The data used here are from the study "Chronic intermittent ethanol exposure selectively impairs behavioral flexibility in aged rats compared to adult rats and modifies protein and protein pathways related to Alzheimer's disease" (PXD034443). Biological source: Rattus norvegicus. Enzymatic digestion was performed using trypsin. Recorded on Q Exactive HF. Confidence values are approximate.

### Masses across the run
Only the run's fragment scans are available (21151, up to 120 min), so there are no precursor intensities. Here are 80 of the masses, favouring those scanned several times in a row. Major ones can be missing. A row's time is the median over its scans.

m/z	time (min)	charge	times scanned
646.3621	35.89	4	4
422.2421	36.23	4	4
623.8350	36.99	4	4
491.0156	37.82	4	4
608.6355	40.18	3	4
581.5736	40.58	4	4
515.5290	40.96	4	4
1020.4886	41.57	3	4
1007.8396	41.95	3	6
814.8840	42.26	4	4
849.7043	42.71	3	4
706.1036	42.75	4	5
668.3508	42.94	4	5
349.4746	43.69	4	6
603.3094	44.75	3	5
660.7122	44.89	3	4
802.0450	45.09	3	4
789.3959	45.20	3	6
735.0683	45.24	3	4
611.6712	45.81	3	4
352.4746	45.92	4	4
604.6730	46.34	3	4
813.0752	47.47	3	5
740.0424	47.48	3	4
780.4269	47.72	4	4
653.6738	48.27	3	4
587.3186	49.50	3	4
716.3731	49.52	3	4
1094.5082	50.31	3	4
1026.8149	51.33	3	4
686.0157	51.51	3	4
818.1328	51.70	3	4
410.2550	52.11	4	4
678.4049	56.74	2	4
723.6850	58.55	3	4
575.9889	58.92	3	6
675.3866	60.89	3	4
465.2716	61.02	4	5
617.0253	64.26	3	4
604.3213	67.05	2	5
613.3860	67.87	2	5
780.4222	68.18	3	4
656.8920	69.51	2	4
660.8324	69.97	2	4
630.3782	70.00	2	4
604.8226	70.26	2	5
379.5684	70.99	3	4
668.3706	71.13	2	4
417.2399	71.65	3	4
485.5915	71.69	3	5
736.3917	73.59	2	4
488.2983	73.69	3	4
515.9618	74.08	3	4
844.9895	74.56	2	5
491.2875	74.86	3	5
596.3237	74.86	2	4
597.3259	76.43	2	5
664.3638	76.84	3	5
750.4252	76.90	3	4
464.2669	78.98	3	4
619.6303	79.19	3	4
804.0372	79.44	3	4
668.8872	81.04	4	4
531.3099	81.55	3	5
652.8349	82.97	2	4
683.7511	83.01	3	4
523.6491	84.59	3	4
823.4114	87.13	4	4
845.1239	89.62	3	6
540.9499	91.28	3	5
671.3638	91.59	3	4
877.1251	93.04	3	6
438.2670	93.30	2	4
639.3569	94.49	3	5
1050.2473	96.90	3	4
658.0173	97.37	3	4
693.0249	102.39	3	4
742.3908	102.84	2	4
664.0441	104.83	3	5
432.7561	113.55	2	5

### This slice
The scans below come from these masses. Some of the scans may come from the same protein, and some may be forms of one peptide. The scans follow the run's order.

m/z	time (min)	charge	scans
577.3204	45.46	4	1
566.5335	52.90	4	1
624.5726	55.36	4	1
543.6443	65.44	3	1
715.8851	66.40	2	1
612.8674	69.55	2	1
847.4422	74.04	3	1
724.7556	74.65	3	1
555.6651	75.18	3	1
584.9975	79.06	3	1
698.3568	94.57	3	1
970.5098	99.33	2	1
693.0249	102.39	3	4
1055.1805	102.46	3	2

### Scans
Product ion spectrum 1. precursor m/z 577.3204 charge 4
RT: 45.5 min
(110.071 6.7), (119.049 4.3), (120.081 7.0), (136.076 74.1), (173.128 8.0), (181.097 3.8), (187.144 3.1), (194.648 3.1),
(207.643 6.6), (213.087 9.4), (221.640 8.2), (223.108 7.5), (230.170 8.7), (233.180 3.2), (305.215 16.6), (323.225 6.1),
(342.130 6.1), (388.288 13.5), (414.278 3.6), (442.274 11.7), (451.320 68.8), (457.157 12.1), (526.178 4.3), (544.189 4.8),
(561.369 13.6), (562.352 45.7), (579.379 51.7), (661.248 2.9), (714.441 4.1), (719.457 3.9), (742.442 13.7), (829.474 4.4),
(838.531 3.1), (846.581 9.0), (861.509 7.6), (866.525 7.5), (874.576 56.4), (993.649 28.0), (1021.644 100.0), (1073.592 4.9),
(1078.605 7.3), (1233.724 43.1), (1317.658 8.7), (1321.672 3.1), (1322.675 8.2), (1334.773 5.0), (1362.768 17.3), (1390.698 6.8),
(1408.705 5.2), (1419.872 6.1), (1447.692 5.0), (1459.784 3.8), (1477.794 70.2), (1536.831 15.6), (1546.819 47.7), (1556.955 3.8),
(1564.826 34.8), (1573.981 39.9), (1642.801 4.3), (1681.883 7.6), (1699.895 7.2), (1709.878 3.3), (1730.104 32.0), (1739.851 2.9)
Annotation:
Imm-H	110.071
Imm-F	120.081
Imm-Y	136.076
internal-PD	213.087
b1++	221.640
whole tag	305.215
internal-PDE	342.130
a1+	414.278
b1+	442.274
y1+	451.320
internal-PDED	457.157
internal-PDEDS	544.189
y2-H2O+	561.369
y2-NH3+	562.352
y2+	579.379
y3+	742.442
y4+	829.474
a2+	846.581
b2+	874.576
a3+	993.649
b3+	1021.644
b5+	1233.724
a6+	1334.773
b6+	1362.768
b7-H2O+	1459.784
b7+	1477.794
a8+	1536.831
b8-H2O+	1546.819
b8+	1564.826
b9-H2O+	1709.878
Top candidate: [+304.2071]-HK[+304.2071]FPDEDSYQK[+304.2071] 99%
From: Phosphofurin acidic cluster sorting protein 1 (Pacs1, O88588)

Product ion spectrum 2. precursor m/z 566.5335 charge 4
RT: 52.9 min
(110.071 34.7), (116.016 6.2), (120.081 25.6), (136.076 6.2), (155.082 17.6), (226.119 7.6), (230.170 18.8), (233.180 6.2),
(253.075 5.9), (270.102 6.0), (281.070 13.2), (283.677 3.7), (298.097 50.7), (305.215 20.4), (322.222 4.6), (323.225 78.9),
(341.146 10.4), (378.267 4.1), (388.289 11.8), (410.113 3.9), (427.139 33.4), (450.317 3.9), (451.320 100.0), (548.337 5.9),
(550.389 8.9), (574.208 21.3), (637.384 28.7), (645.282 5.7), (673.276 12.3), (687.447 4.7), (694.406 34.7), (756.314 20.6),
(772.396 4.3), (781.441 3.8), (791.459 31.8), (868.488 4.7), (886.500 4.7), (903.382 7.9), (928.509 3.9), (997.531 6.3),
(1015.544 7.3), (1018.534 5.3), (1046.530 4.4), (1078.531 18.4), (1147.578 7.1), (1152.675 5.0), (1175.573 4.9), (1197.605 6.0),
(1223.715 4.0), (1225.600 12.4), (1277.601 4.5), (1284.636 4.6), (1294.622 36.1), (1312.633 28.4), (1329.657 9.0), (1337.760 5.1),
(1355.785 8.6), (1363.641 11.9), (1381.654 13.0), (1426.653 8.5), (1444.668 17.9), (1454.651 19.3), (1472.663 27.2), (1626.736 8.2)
Annotation:
Imm-H	110.071
Imm-F	120.081
internal-PG	155.082
internal-PGA	226.119
y2++	283.677
whole tag	305.215
internal-PGAD	341.146
y1+	451.320
y2-H2O+	548.337
y3+	637.384
y4+	694.406
y5+	791.459
b6+	1078.531
a7+	1197.605
b7+	1225.600
a8+	1284.636
b8-H2O+	1294.622
b8+	1312.633
a9+	1444.668
b9-H2O+	1454.651
b9+	1472.663
b11+	1626.736
Top candidate: [+304.2071]-C[+57.0215]HEFVTFSC[+57.0215]PGADK[+304.2071] 99%
From: Protein kinase C beta type (Prkcb, P68403) (or a close relative)

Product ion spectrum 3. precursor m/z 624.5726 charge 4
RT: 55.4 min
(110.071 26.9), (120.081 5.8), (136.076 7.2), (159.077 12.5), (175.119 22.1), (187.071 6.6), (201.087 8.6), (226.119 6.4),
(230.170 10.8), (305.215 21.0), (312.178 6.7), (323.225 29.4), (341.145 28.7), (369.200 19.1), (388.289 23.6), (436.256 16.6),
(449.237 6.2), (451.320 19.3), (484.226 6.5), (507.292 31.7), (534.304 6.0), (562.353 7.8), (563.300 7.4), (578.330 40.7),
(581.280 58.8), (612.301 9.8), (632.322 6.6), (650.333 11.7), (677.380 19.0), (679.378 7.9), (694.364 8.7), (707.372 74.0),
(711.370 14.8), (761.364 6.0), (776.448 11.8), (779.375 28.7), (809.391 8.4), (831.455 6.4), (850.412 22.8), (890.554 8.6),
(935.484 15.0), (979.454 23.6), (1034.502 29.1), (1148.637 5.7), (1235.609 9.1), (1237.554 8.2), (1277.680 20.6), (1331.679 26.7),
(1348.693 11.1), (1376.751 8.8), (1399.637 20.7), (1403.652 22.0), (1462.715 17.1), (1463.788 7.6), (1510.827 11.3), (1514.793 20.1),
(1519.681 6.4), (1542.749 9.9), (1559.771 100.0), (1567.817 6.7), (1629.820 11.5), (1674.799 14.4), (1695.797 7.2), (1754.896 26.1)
Annotation:
Imm-H	110.071
y1+	175.119
whole tag	305.215
y2+	312.178
internal-PQD	341.145
y3+	369.200
y4+	484.226
y5+	581.280
y6+	694.364
y7+	809.391
b5-H2O+	831.455
y9+	1034.502
b8+	1235.609
b9+	1348.693
Top candidate: ETGEK[+304.2071]EEQLIPQDIPDGHR 99%
From: Family with sequence similarity 117, member B (Fam117b, F1M8D5)

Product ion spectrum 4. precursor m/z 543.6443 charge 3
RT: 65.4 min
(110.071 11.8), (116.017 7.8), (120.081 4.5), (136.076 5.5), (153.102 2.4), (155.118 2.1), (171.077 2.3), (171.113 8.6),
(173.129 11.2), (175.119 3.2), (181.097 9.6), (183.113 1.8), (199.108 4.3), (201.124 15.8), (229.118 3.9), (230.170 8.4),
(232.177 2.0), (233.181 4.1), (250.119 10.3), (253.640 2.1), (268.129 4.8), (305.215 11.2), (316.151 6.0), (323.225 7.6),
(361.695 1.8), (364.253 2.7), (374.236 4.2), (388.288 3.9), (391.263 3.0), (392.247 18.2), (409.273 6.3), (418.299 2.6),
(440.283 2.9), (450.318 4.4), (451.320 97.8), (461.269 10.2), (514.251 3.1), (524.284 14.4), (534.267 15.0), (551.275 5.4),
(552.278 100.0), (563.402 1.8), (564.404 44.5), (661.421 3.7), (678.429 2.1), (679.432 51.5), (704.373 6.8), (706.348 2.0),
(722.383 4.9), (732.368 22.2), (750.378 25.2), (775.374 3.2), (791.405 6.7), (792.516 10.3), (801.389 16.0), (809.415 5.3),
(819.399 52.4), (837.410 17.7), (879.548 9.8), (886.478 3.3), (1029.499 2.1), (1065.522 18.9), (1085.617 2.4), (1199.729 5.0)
Annotation:
internal-PT-CO	171.113
internal-SL-CO	173.129
internal-PT-H2O	181.097
internal-SL-H2O	183.113
internal-PT	199.108
internal-SL	201.124
internal-LD	229.118
whole tag	305.215
internal-SLD	316.151
a1+	364.253
b1+	392.247
y1+	451.320
internal-PTSLD	514.251
a2+	524.284
b2-H2O+	534.267
b2+	552.278
y2+	564.404
y3-H2O+	661.421
y3+	679.432
a4+	722.383
b4-H2O+	732.368
b4+	750.378
y4+	792.516
a5+	809.415
b5-H2O+	819.399
b5+	837.410
y5+	879.548
b7+	1065.522
Top candidate: [+304.2071]-SC[+57.0215]PTSLDIK[+304.2071] 99%
From: Dihydropyrimidine dehydrogenase [NADP(+)] (Dpyd, O89000)

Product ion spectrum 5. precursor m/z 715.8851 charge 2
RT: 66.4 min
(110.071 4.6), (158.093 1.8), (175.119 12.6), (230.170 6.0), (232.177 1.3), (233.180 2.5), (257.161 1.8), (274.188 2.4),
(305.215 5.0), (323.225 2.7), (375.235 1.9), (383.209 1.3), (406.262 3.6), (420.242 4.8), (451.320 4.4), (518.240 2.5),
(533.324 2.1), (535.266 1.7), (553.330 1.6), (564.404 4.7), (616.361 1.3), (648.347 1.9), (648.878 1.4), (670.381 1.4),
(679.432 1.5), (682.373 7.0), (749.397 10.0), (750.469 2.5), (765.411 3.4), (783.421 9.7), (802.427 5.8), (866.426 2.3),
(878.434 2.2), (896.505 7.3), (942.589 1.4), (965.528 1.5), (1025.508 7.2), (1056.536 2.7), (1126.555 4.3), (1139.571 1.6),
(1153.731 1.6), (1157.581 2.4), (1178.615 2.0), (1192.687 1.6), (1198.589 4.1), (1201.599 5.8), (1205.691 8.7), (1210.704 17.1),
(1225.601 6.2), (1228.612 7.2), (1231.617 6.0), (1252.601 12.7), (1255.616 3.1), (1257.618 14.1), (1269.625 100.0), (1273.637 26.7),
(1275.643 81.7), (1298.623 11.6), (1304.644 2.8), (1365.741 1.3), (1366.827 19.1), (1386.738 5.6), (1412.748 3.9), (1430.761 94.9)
Annotation:
y1-NH3+	158.093
y1+	175.119
y2-NH3+	257.161
y2+	274.188
whole tag	305.215
y3+	375.235
b1+	406.262
y4-NH3+	518.240
y4+	535.266
b2+	553.330
y5+	648.347
b3+	682.373
y6+	749.397
b4-H2O+	765.411
b4+	783.421
y7+	878.434
b5+	896.505
y8+	1025.508
b6+	1056.536
b7-H2O+	1139.571
b7+	1157.581
precursor+	1430.761
Top candidate: [+304.2071]-TFETLC[+57.0215]TVR 90%
From: Gamma-aminobutyric acid type B receptor subunit 2 (Gabbr2, O88871)

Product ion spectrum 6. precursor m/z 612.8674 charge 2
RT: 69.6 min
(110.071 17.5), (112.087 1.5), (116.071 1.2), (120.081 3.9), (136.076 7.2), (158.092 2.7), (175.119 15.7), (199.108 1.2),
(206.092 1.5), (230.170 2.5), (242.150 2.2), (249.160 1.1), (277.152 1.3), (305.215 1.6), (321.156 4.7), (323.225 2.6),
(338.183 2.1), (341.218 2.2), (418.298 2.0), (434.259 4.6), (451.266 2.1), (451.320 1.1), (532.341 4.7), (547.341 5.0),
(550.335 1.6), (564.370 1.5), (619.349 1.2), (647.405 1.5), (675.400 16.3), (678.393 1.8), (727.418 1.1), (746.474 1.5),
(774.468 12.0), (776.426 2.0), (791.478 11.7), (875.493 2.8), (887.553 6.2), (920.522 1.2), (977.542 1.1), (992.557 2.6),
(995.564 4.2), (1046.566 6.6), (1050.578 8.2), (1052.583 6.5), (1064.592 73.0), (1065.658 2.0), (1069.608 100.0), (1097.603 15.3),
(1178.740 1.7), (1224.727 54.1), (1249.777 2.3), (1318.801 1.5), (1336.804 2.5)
Annotation:
Imm-R-NH3	112.087
Imm-Y	136.076
y1-NH3+	158.092
y1+	175.119
whole tag	305.215
y2-NH3+	321.156
y2+	338.183
internal-LQV	341.218
b1+	434.259
y3+	451.266
b2+	547.341
y4+	550.335
a3+	647.405
b3+	675.400
y5+	678.393
a4+	746.474
b4+	774.468
y6+	791.478
b5+	887.553
precursor+	1224.727
Top candidate: [+304.2071]-ELQVLYR 99%
From: A-type potassium channel modulatory protein KCNIP2 (Kcnip2, Q9JM59) (or a close relative)

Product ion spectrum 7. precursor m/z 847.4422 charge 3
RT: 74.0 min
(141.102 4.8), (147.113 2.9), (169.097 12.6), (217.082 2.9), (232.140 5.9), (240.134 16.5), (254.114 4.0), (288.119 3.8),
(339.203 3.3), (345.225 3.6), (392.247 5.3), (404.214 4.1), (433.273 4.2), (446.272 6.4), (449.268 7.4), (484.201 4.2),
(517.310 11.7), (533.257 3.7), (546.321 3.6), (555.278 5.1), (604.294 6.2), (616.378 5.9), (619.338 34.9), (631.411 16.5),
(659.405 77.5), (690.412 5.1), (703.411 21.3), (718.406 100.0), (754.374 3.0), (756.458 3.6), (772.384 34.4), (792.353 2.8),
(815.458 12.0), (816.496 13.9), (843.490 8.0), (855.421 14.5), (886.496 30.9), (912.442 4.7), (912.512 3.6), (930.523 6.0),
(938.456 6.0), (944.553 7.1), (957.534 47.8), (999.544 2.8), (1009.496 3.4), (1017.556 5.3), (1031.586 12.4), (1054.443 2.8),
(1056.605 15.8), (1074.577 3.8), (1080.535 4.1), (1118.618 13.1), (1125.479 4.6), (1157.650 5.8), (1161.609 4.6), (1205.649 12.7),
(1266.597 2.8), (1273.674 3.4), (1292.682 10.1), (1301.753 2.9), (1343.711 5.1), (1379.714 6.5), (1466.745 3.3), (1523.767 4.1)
Annotation:
y2+	232.140
y3+	345.225
b1+	392.247
y4+	446.272
b2+	449.268
y5+	517.310
b3+	546.321
y6+	616.378
a4+	631.411
b4+	659.405
y7+	703.411
b5+	756.458
y8+	816.496
b6+	843.490
b7-H2O+	912.512
b7+	930.523
y9+	944.553
b8-H2O+	999.544
b8+	1017.556
y10+	1031.586
b9+	1074.577
y11+	1118.618
b10+	1161.609
y12+	1205.649
y13+	1292.682
y14+	1379.714
y15+	1466.745
y16+	1523.767
Top candidate: [+304.2071]-SGPLPSSSGSSSSSSQLSVATLGR 99%
From: Pleckstrin homology-like domain, family B, member 1 (Phldb1, A0ABK0LXJ5)

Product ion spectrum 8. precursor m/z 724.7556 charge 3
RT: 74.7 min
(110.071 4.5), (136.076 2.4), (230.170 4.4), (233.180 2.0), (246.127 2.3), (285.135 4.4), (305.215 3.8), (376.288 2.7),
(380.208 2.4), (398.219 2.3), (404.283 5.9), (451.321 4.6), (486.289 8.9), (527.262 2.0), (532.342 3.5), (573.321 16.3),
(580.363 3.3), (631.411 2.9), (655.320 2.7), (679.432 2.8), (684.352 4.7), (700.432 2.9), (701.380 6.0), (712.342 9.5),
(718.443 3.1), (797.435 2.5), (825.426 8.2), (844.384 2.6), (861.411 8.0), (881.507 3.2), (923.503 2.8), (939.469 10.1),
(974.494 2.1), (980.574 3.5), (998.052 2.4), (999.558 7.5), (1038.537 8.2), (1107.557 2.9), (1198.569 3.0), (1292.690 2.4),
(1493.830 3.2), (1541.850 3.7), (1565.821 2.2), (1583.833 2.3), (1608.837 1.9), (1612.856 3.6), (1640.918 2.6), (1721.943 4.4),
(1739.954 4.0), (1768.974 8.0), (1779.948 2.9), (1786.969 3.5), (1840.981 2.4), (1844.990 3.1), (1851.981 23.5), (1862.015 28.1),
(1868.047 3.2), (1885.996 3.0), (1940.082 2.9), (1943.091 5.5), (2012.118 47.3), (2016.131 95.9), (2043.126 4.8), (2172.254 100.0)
Annotation:
Imm-Y	136.076
whole tag	305.215
a1+	376.288
b1+	404.283
y1+	451.321
b2+	532.342
y2+	580.363
b3+	631.411
y3+	679.432
b4-H2O+	700.432
b4+	718.443
b5+	881.507
y5+	923.503
b6+	980.574
b10+	1493.830
y10+	1541.850
y11+	1640.918
b12+	1721.943
y12+	1768.974
precursor+	2172.254
Top candidate: [+304.2071]-VQVSYVIRDEVEK[+304.2071] 90%
From: WD repeat-containing protein 48 (Wdr48, A6I3Y0)

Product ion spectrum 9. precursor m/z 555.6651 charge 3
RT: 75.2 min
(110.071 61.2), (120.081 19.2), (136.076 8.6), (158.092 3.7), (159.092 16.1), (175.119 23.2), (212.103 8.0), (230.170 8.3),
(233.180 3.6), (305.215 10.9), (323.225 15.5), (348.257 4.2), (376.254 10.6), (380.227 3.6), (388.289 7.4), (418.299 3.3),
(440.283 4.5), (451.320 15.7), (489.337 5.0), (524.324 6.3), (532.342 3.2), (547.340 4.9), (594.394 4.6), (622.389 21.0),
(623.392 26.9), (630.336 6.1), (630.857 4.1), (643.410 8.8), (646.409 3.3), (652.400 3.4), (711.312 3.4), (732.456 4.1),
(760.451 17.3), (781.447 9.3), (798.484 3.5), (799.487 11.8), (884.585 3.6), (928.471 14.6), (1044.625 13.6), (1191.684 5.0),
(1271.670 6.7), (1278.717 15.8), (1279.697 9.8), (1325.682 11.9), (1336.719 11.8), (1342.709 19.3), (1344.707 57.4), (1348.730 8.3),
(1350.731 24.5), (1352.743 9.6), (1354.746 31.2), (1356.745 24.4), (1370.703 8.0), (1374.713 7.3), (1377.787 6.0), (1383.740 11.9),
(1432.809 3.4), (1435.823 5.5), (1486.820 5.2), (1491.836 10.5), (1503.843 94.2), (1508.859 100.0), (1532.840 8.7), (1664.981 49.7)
Annotation:
Imm-F	120.081
y1-NH3+	158.092
y1+	175.119
whole tag	305.215
b5-H2O++	630.857
b2+	884.585
y7+	928.471
b3+	1044.625
b4+	1191.684
b5+	1278.717
b6+	1377.787
precursor+	1664.981
Top candidate: [+304.2071]-K[+304.2071]FC[+57.0215]FSVLR 90%
From: CD99 antigen-like protein 2 (Cd99l4, A0ABK0LJB7)

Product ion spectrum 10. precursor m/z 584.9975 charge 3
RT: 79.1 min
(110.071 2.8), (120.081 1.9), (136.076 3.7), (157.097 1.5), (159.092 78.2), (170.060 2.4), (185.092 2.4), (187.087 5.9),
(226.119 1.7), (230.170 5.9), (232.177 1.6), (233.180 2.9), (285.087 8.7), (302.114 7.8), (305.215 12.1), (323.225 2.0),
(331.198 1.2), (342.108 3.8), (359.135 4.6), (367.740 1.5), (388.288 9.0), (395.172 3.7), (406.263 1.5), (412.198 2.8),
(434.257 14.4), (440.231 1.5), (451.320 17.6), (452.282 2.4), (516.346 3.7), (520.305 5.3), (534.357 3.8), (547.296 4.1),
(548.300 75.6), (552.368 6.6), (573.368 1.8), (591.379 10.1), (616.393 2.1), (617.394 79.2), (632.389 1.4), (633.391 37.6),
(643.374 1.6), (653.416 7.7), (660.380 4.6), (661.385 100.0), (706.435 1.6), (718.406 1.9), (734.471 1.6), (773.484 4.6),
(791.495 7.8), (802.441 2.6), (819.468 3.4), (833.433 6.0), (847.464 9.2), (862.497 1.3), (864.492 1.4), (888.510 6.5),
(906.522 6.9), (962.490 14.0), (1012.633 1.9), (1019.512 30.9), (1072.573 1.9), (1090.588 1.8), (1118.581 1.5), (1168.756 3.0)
Annotation:
internal-GV	157.097
Imm-W	159.092
internal-T[-18.0106]T	185.092
internal-WD	302.114
whole tag	305.215
internal-WDG	359.135
y4++	367.740
a1+	406.263
b1+	434.257
y1+	451.320
a2+	520.305
y2-H2O+	534.357
b2+	548.300
y2+	552.368
y3-H2O+	617.394
a3+	633.391
b3-H2O+	643.374
b3+	661.385
y4+	734.471
y5-H2O+	773.484
y5+	791.495
a4+	819.468
b4+	847.464
y6-H2O+	888.510
y6+	906.522
b5+	962.490
b6+	1019.512
a7+	1090.588
b7+	1118.581
Top candidate: [+304.2071]-ENIWDGVT[-18.0106]TK[+304.2071] 65% / [+304.2071]-ENIWDGVTT[-18.0106]K[+304.2071] 20% / something unlisted 15%
From: Protein kinase C beta type (Prkcb, P68403)

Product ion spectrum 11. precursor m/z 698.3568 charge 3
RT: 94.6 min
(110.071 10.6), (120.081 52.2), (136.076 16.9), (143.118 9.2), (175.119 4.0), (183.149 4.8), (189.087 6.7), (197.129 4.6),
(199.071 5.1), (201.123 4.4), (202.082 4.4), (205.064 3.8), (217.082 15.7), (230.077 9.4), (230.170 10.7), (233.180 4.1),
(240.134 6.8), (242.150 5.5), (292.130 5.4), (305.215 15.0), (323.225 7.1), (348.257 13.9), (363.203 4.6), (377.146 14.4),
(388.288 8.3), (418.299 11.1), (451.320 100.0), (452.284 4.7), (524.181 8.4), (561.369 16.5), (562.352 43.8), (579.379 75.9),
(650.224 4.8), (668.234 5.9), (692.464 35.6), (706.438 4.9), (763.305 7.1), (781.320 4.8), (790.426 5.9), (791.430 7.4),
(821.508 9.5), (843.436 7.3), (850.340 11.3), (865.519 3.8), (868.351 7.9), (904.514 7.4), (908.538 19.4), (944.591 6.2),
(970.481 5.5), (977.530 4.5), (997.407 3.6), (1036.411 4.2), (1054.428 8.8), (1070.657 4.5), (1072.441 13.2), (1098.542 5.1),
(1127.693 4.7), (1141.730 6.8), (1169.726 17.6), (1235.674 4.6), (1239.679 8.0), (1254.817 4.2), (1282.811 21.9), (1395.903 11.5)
Annotation:
Imm-F	120.081
internal-SE-CO	189.087
internal-SE-H2O	199.071
internal-SL	201.123
a2+	202.082
internal-M[+15.9949]G	205.064
internal-SE	217.082
b2+	230.077
internal-LQ	242.150
internal-SFG	292.130
whole tag	305.215
b3+	377.146
y1+	451.320
b4+	524.181
y2-H2O+	561.369
y2-NH3+	562.352
y2+	579.379
b6-H2O+	650.224
b6+	668.234
y3+	692.464
b7-H2O+	763.305
b7+	781.320
y4+	821.508
b8-H2O+	850.340
b8+	868.351
y5+	908.538
b9-H2O+	997.407
b10-H2O+	1054.428
b10+	1072.441
Top candidate: NDFM[+15.9949]GSLSFGISELQK[+304.2071] 99%
From: Protein kinase C beta type (Prkcb, P68403)

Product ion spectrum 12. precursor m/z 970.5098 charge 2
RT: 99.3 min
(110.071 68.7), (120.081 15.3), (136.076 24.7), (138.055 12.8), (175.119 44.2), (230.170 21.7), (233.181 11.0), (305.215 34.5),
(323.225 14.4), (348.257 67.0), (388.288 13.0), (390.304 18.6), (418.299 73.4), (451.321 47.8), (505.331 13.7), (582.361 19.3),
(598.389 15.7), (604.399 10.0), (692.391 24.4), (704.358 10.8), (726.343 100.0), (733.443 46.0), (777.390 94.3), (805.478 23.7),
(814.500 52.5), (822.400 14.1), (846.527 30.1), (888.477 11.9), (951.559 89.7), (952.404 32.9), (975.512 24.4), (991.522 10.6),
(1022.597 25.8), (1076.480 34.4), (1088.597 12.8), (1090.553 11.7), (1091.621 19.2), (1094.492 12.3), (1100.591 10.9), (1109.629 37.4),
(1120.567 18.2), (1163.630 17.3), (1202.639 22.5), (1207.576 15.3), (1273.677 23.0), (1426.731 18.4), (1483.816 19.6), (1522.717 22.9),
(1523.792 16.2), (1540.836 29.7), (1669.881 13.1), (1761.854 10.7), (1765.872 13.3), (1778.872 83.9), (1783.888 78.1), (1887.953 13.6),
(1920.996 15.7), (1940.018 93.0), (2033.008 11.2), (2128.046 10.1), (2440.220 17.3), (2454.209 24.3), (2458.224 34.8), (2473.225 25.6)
Annotation:
y1+	175.119
whole tag	305.215
a1+	390.304
b1+	418.299
b2+	505.331
b3+	604.399
b4+	733.443
y6+	777.390
b5+	846.527
y8-H2O+	1076.480
y8+	1094.492
b7+	1163.630
y9+	1207.576
y12+	1522.717
precursor+	1940.018
Top candidate: [+304.2071]-LSVEIW[+15.9949]DWDLTSR 75% / something unlisted 25%
From: Protein kinase C beta type (Prkcb, P68403), if the peptide is right

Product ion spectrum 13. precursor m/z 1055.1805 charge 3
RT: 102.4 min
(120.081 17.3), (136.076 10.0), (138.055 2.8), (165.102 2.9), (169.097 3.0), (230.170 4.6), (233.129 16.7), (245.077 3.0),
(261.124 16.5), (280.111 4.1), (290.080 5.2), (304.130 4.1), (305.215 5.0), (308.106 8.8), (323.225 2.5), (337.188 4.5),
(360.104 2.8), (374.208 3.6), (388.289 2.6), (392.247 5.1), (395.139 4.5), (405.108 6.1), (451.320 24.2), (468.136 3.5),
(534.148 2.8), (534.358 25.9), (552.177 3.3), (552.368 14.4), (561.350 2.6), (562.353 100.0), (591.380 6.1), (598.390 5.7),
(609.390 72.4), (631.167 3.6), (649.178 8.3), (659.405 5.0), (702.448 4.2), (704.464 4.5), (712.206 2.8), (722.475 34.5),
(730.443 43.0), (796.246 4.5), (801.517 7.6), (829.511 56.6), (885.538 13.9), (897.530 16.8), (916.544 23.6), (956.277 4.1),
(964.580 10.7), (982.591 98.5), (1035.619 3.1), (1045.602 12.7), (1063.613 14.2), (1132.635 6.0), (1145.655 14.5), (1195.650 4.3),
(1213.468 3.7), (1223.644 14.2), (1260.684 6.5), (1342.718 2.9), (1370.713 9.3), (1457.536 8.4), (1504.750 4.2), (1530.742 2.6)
Annotation:
Imm-F	120.081
Imm-Y	136.076
internal-PA	169.097
internal-YP-CO	233.129
internal-ED	245.077
internal-YP	261.124
internal-FC[+57.0215]-CO	280.111
internal-C[+57.0215]E	290.080
whole tag	305.215
internal-FC[+57.0215]	308.106
internal-DED	360.104
internal-PYL	374.208
b1+	392.247
internal-SFC[+57.0215]	395.139
internal-C[+57.0215]ED	405.108
y1+	451.320
internal-C[+57.0215]FC[+57.0215]	468.136
internal-C[+57.0215]EDE	534.148
a3+	534.358
internal-FC[+57.0215]ED	552.177
y2+	552.368
b3+	562.353
y3-H2O+	591.380
y3+	609.390
b4+	659.405
a5+	702.448
y4-H2O+	704.464
y4+	722.475
b5+	730.443
a6+	801.517
b6+	829.511
y5+	885.538
b7+	916.544
y6-H2O+	964.580
y6+	982.591
a8+	1035.619
b8-H2O+	1045.602
b8+	1063.613
y7+	1145.655
a9+	1195.650
b9+	1223.644
y8+	1260.684
a10+	1342.718
b10+	1370.713
y10+	1504.750
b11+	1530.742
Top candidate: [+304.2071]-SGIPAVSFC[+57.0215]FC[+57.0215]EDEDYPYLGTK[+304.2071] 99%
From: Transferrin receptor protein 1 (Tfrc, Q99376)

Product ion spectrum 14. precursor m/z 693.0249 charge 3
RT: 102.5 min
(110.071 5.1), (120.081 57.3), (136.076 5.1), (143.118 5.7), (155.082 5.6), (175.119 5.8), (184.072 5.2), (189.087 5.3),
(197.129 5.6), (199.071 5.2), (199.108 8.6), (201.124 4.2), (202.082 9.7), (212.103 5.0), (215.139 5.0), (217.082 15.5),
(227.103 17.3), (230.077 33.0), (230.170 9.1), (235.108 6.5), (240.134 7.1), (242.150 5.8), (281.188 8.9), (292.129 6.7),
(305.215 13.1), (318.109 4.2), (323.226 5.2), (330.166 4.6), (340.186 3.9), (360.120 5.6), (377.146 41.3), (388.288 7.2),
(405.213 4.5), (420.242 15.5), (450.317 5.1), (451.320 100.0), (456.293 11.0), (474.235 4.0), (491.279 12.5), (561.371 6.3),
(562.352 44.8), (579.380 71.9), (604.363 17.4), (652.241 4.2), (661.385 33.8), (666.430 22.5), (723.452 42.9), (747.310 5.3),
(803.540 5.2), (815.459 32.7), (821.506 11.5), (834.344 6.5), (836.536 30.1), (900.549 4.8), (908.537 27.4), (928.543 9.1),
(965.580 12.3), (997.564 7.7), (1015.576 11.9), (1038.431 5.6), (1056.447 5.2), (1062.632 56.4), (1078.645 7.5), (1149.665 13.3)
Compared with scan 11, the neutral mass is about 16.00 Da lighter. The peaks in common include that scan's b2+, b3+, y1+, y2+, y4+ and y5+. Moved by the same mass: that scan's b6+ to 652.241, b10+ to 1056.447.
Annotation:
Imm-F	120.081
internal-SE-CO	189.087
internal-SE-H2O	199.071
internal-SL	201.124
a2+	202.082
internal-SE	217.082
b2+	230.077
internal-SF	235.108
internal-LQ	242.150
internal-SFG	292.129
whole tag	305.215
internal-ISE	330.166
b3-NH3+	360.120
b3+	377.146
internal-LSFG	405.213
y1+	451.320
y2-H2O+	561.371
y2-NH3+	562.352
y2+	579.380
b6+	652.241
b7-H2O+	747.310
y4+	821.506
b8-H2O+	834.344
y5+	908.537
b10-H2O+	1038.431
b10+	1056.447
y7+	1078.645
Top candidate: NDFMGSLSFGISELQK[+304.2071] 99%
From: Protein kinase C beta type (Prkcb, P68403)

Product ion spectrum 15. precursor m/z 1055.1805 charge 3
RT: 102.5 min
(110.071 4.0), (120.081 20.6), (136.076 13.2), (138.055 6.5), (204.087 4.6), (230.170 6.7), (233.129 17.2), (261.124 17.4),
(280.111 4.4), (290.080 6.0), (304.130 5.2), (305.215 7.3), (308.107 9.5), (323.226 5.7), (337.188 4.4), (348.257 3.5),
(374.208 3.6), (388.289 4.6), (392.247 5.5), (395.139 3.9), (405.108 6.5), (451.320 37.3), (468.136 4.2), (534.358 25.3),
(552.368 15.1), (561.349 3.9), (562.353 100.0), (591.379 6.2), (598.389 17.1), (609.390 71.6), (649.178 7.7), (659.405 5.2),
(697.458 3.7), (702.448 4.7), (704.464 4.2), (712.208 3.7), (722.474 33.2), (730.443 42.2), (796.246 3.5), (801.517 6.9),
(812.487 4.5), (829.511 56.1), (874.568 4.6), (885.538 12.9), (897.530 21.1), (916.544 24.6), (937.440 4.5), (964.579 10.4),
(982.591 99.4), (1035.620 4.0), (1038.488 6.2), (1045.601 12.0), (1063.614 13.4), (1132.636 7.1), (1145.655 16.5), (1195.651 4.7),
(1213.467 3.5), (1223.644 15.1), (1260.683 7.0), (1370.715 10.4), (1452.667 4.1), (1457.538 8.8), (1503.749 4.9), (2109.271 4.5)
The same precursor as scan 13 and at about the same time. Recurring here: scan 13's y1+, y2+, y3+, y4+, y5+, y6+, y7+ and y8+.
Annotation:
Imm-F	120.081
Imm-Y	136.076
internal-YP-CO	233.129
internal-YP	261.124
internal-FC[+57.0215]-CO	280.111
internal-C[+57.0215]E	290.080
whole tag	305.215
internal-FC[+57.0215]	308.107
internal-PYL	374.208
b1+	392.247
internal-SFC[+57.0215]	395.139
internal-C[+57.0215]ED	405.108
y1+	451.320
internal-C[+57.0215]FC[+57.0215]	468.136
a3+	534.358
y2+	552.368
b3+	562.353
y3-H2O+	591.379
y3+	609.390
b4+	659.405
a5+	702.448
y4-H2O+	704.464
y4+	722.474
b5+	730.443
a6+	801.517
b6+	829.511
y5+	885.538
b7+	916.544
y6-H2O+	964.579
y6+	982.591
a8+	1035.620
b8-H2O+	1045.601
b8+	1063.614
y7+	1145.655
a9+	1195.651
b9+	1223.644
y8+	1260.683
b10+	1370.715
Top candidate: [+304.2071]-SGIPAVSFC[+57.0215]FC[+57.0215]EDEDYPYLGTK[+304.2071] 99%
From: Transferrin receptor protein 1 (Tfrc, Q99376)

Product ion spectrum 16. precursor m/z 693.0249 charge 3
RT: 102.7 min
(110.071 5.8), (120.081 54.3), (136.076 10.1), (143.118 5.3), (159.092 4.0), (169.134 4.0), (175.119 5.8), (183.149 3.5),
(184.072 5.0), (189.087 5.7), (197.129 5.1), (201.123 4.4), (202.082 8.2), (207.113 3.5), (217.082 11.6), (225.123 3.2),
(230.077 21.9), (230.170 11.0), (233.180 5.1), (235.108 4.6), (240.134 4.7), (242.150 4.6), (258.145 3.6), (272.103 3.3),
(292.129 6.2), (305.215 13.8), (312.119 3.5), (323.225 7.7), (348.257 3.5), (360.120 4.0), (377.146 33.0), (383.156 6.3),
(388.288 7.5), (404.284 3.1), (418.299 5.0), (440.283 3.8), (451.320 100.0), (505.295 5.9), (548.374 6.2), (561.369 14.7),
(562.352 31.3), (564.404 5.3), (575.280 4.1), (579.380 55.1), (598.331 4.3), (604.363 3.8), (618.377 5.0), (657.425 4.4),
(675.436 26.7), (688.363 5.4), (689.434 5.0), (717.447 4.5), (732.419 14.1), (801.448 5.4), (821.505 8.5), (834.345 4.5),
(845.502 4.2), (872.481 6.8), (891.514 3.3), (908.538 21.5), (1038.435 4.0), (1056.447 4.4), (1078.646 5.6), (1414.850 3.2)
Same precursor as scan 14 and at about the same time. Recurring here: scan 14's b2+, b3+, b10+, y1+, y2+, y4+, y5+ and y7+.
Annotation:
Imm-F	120.081
internal-SE-CO	189.087
internal-SL	201.123
a2+	202.082
internal-SF-CO	207.113
internal-SE	217.082
b2+	230.077
internal-SF	235.108
internal-GSL-H2O	240.134
internal-LQ	242.150
internal-GSL	258.145
internal-SFG	292.129
whole tag	305.215
b3-NH3+	360.120
b3+	377.146
y1+	451.320
y2-H2O+	561.369
y2-NH3+	562.352
y2+	579.380
y3-NH3+	675.436
y4+	821.505
b8-H2O+	834.345
y5-NH3+	891.514
y5+	908.538
b10-H2O+	1038.435
b10+	1056.447
y7+	1078.646
Top candidate: NDFMGSLSFGISELQK[+304.2071] 99%
From: Protein kinase C beta type (Prkcb, P68403)

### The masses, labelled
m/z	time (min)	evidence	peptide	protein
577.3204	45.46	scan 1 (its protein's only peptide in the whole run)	[+304.2071]-HK[+304.2071]FPDEDSYQK[+304.2071]	Pacs1 (rests on one peptide)
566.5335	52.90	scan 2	[+304.2071]-C[+57.0215]HEFVTFSC[+57.0215]PGADK[+304.2071]	Prkcb (or a close relative)
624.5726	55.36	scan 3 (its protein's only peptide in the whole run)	ETGEK[+304.2071]EEQLIPQDIPDGHR	Fam117b (rests on one peptide)
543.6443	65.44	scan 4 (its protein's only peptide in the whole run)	[+304.2071]-SC[+57.0215]PTSLDIK[+304.2071]	Dpyd (rests on one peptide)
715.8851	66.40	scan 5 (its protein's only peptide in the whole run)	[+304.2071]-TFETLC[+57.0215]TVR	Gabbr2 (rests on one peptide)
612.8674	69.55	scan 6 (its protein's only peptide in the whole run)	[+304.2071]-ELQVLYR	Kcnip2 (or a close relative) (rests on one peptide)
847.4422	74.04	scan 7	[+304.2071]-SGPLPSSSGSSSSSSQLSVATLGR	Phldb1
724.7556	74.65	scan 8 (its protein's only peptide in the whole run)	[+304.2071]-VQVSYVIRDEVEK[+304.2071]	Wdr48 (rests on one peptide)
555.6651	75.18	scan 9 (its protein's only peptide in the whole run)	[+304.2071]-K[+304.2071]FC[+57.0215]FSVLR	Cd99l4 (rests on one peptide)
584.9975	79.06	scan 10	[+304.2071]-ENIWDGVT[-18.0106]TK[+304.2071] (site uncertain)	Prkcb
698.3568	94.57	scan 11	NDFM[+15.9949]GSLSFGISELQK[+304.2071]	Prkcb
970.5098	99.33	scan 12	[+304.2071]-LSVEIW[+15.9949]DWDLTSR (uncertain)	Prkcb, if the peptide is right
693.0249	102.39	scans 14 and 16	NDFMGSLSFGISELQK[+304.2071]	Prkcb
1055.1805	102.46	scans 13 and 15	[+304.2071]-SGIPAVSFC[+57.0215]FC[+57.0215]EDEDYPYLGTK[+304.2071]	Tfrc

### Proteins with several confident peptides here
- Scans 2, 10, 11, 14 and 16: 3 peptides of Protein kinase C beta type (Prkcb, P68403). These scans cover residues 78-91, 253-268 and 490-499 of its 671 residues. 1 of the peptides could also come from a close relative. Scan 12 may belong here too.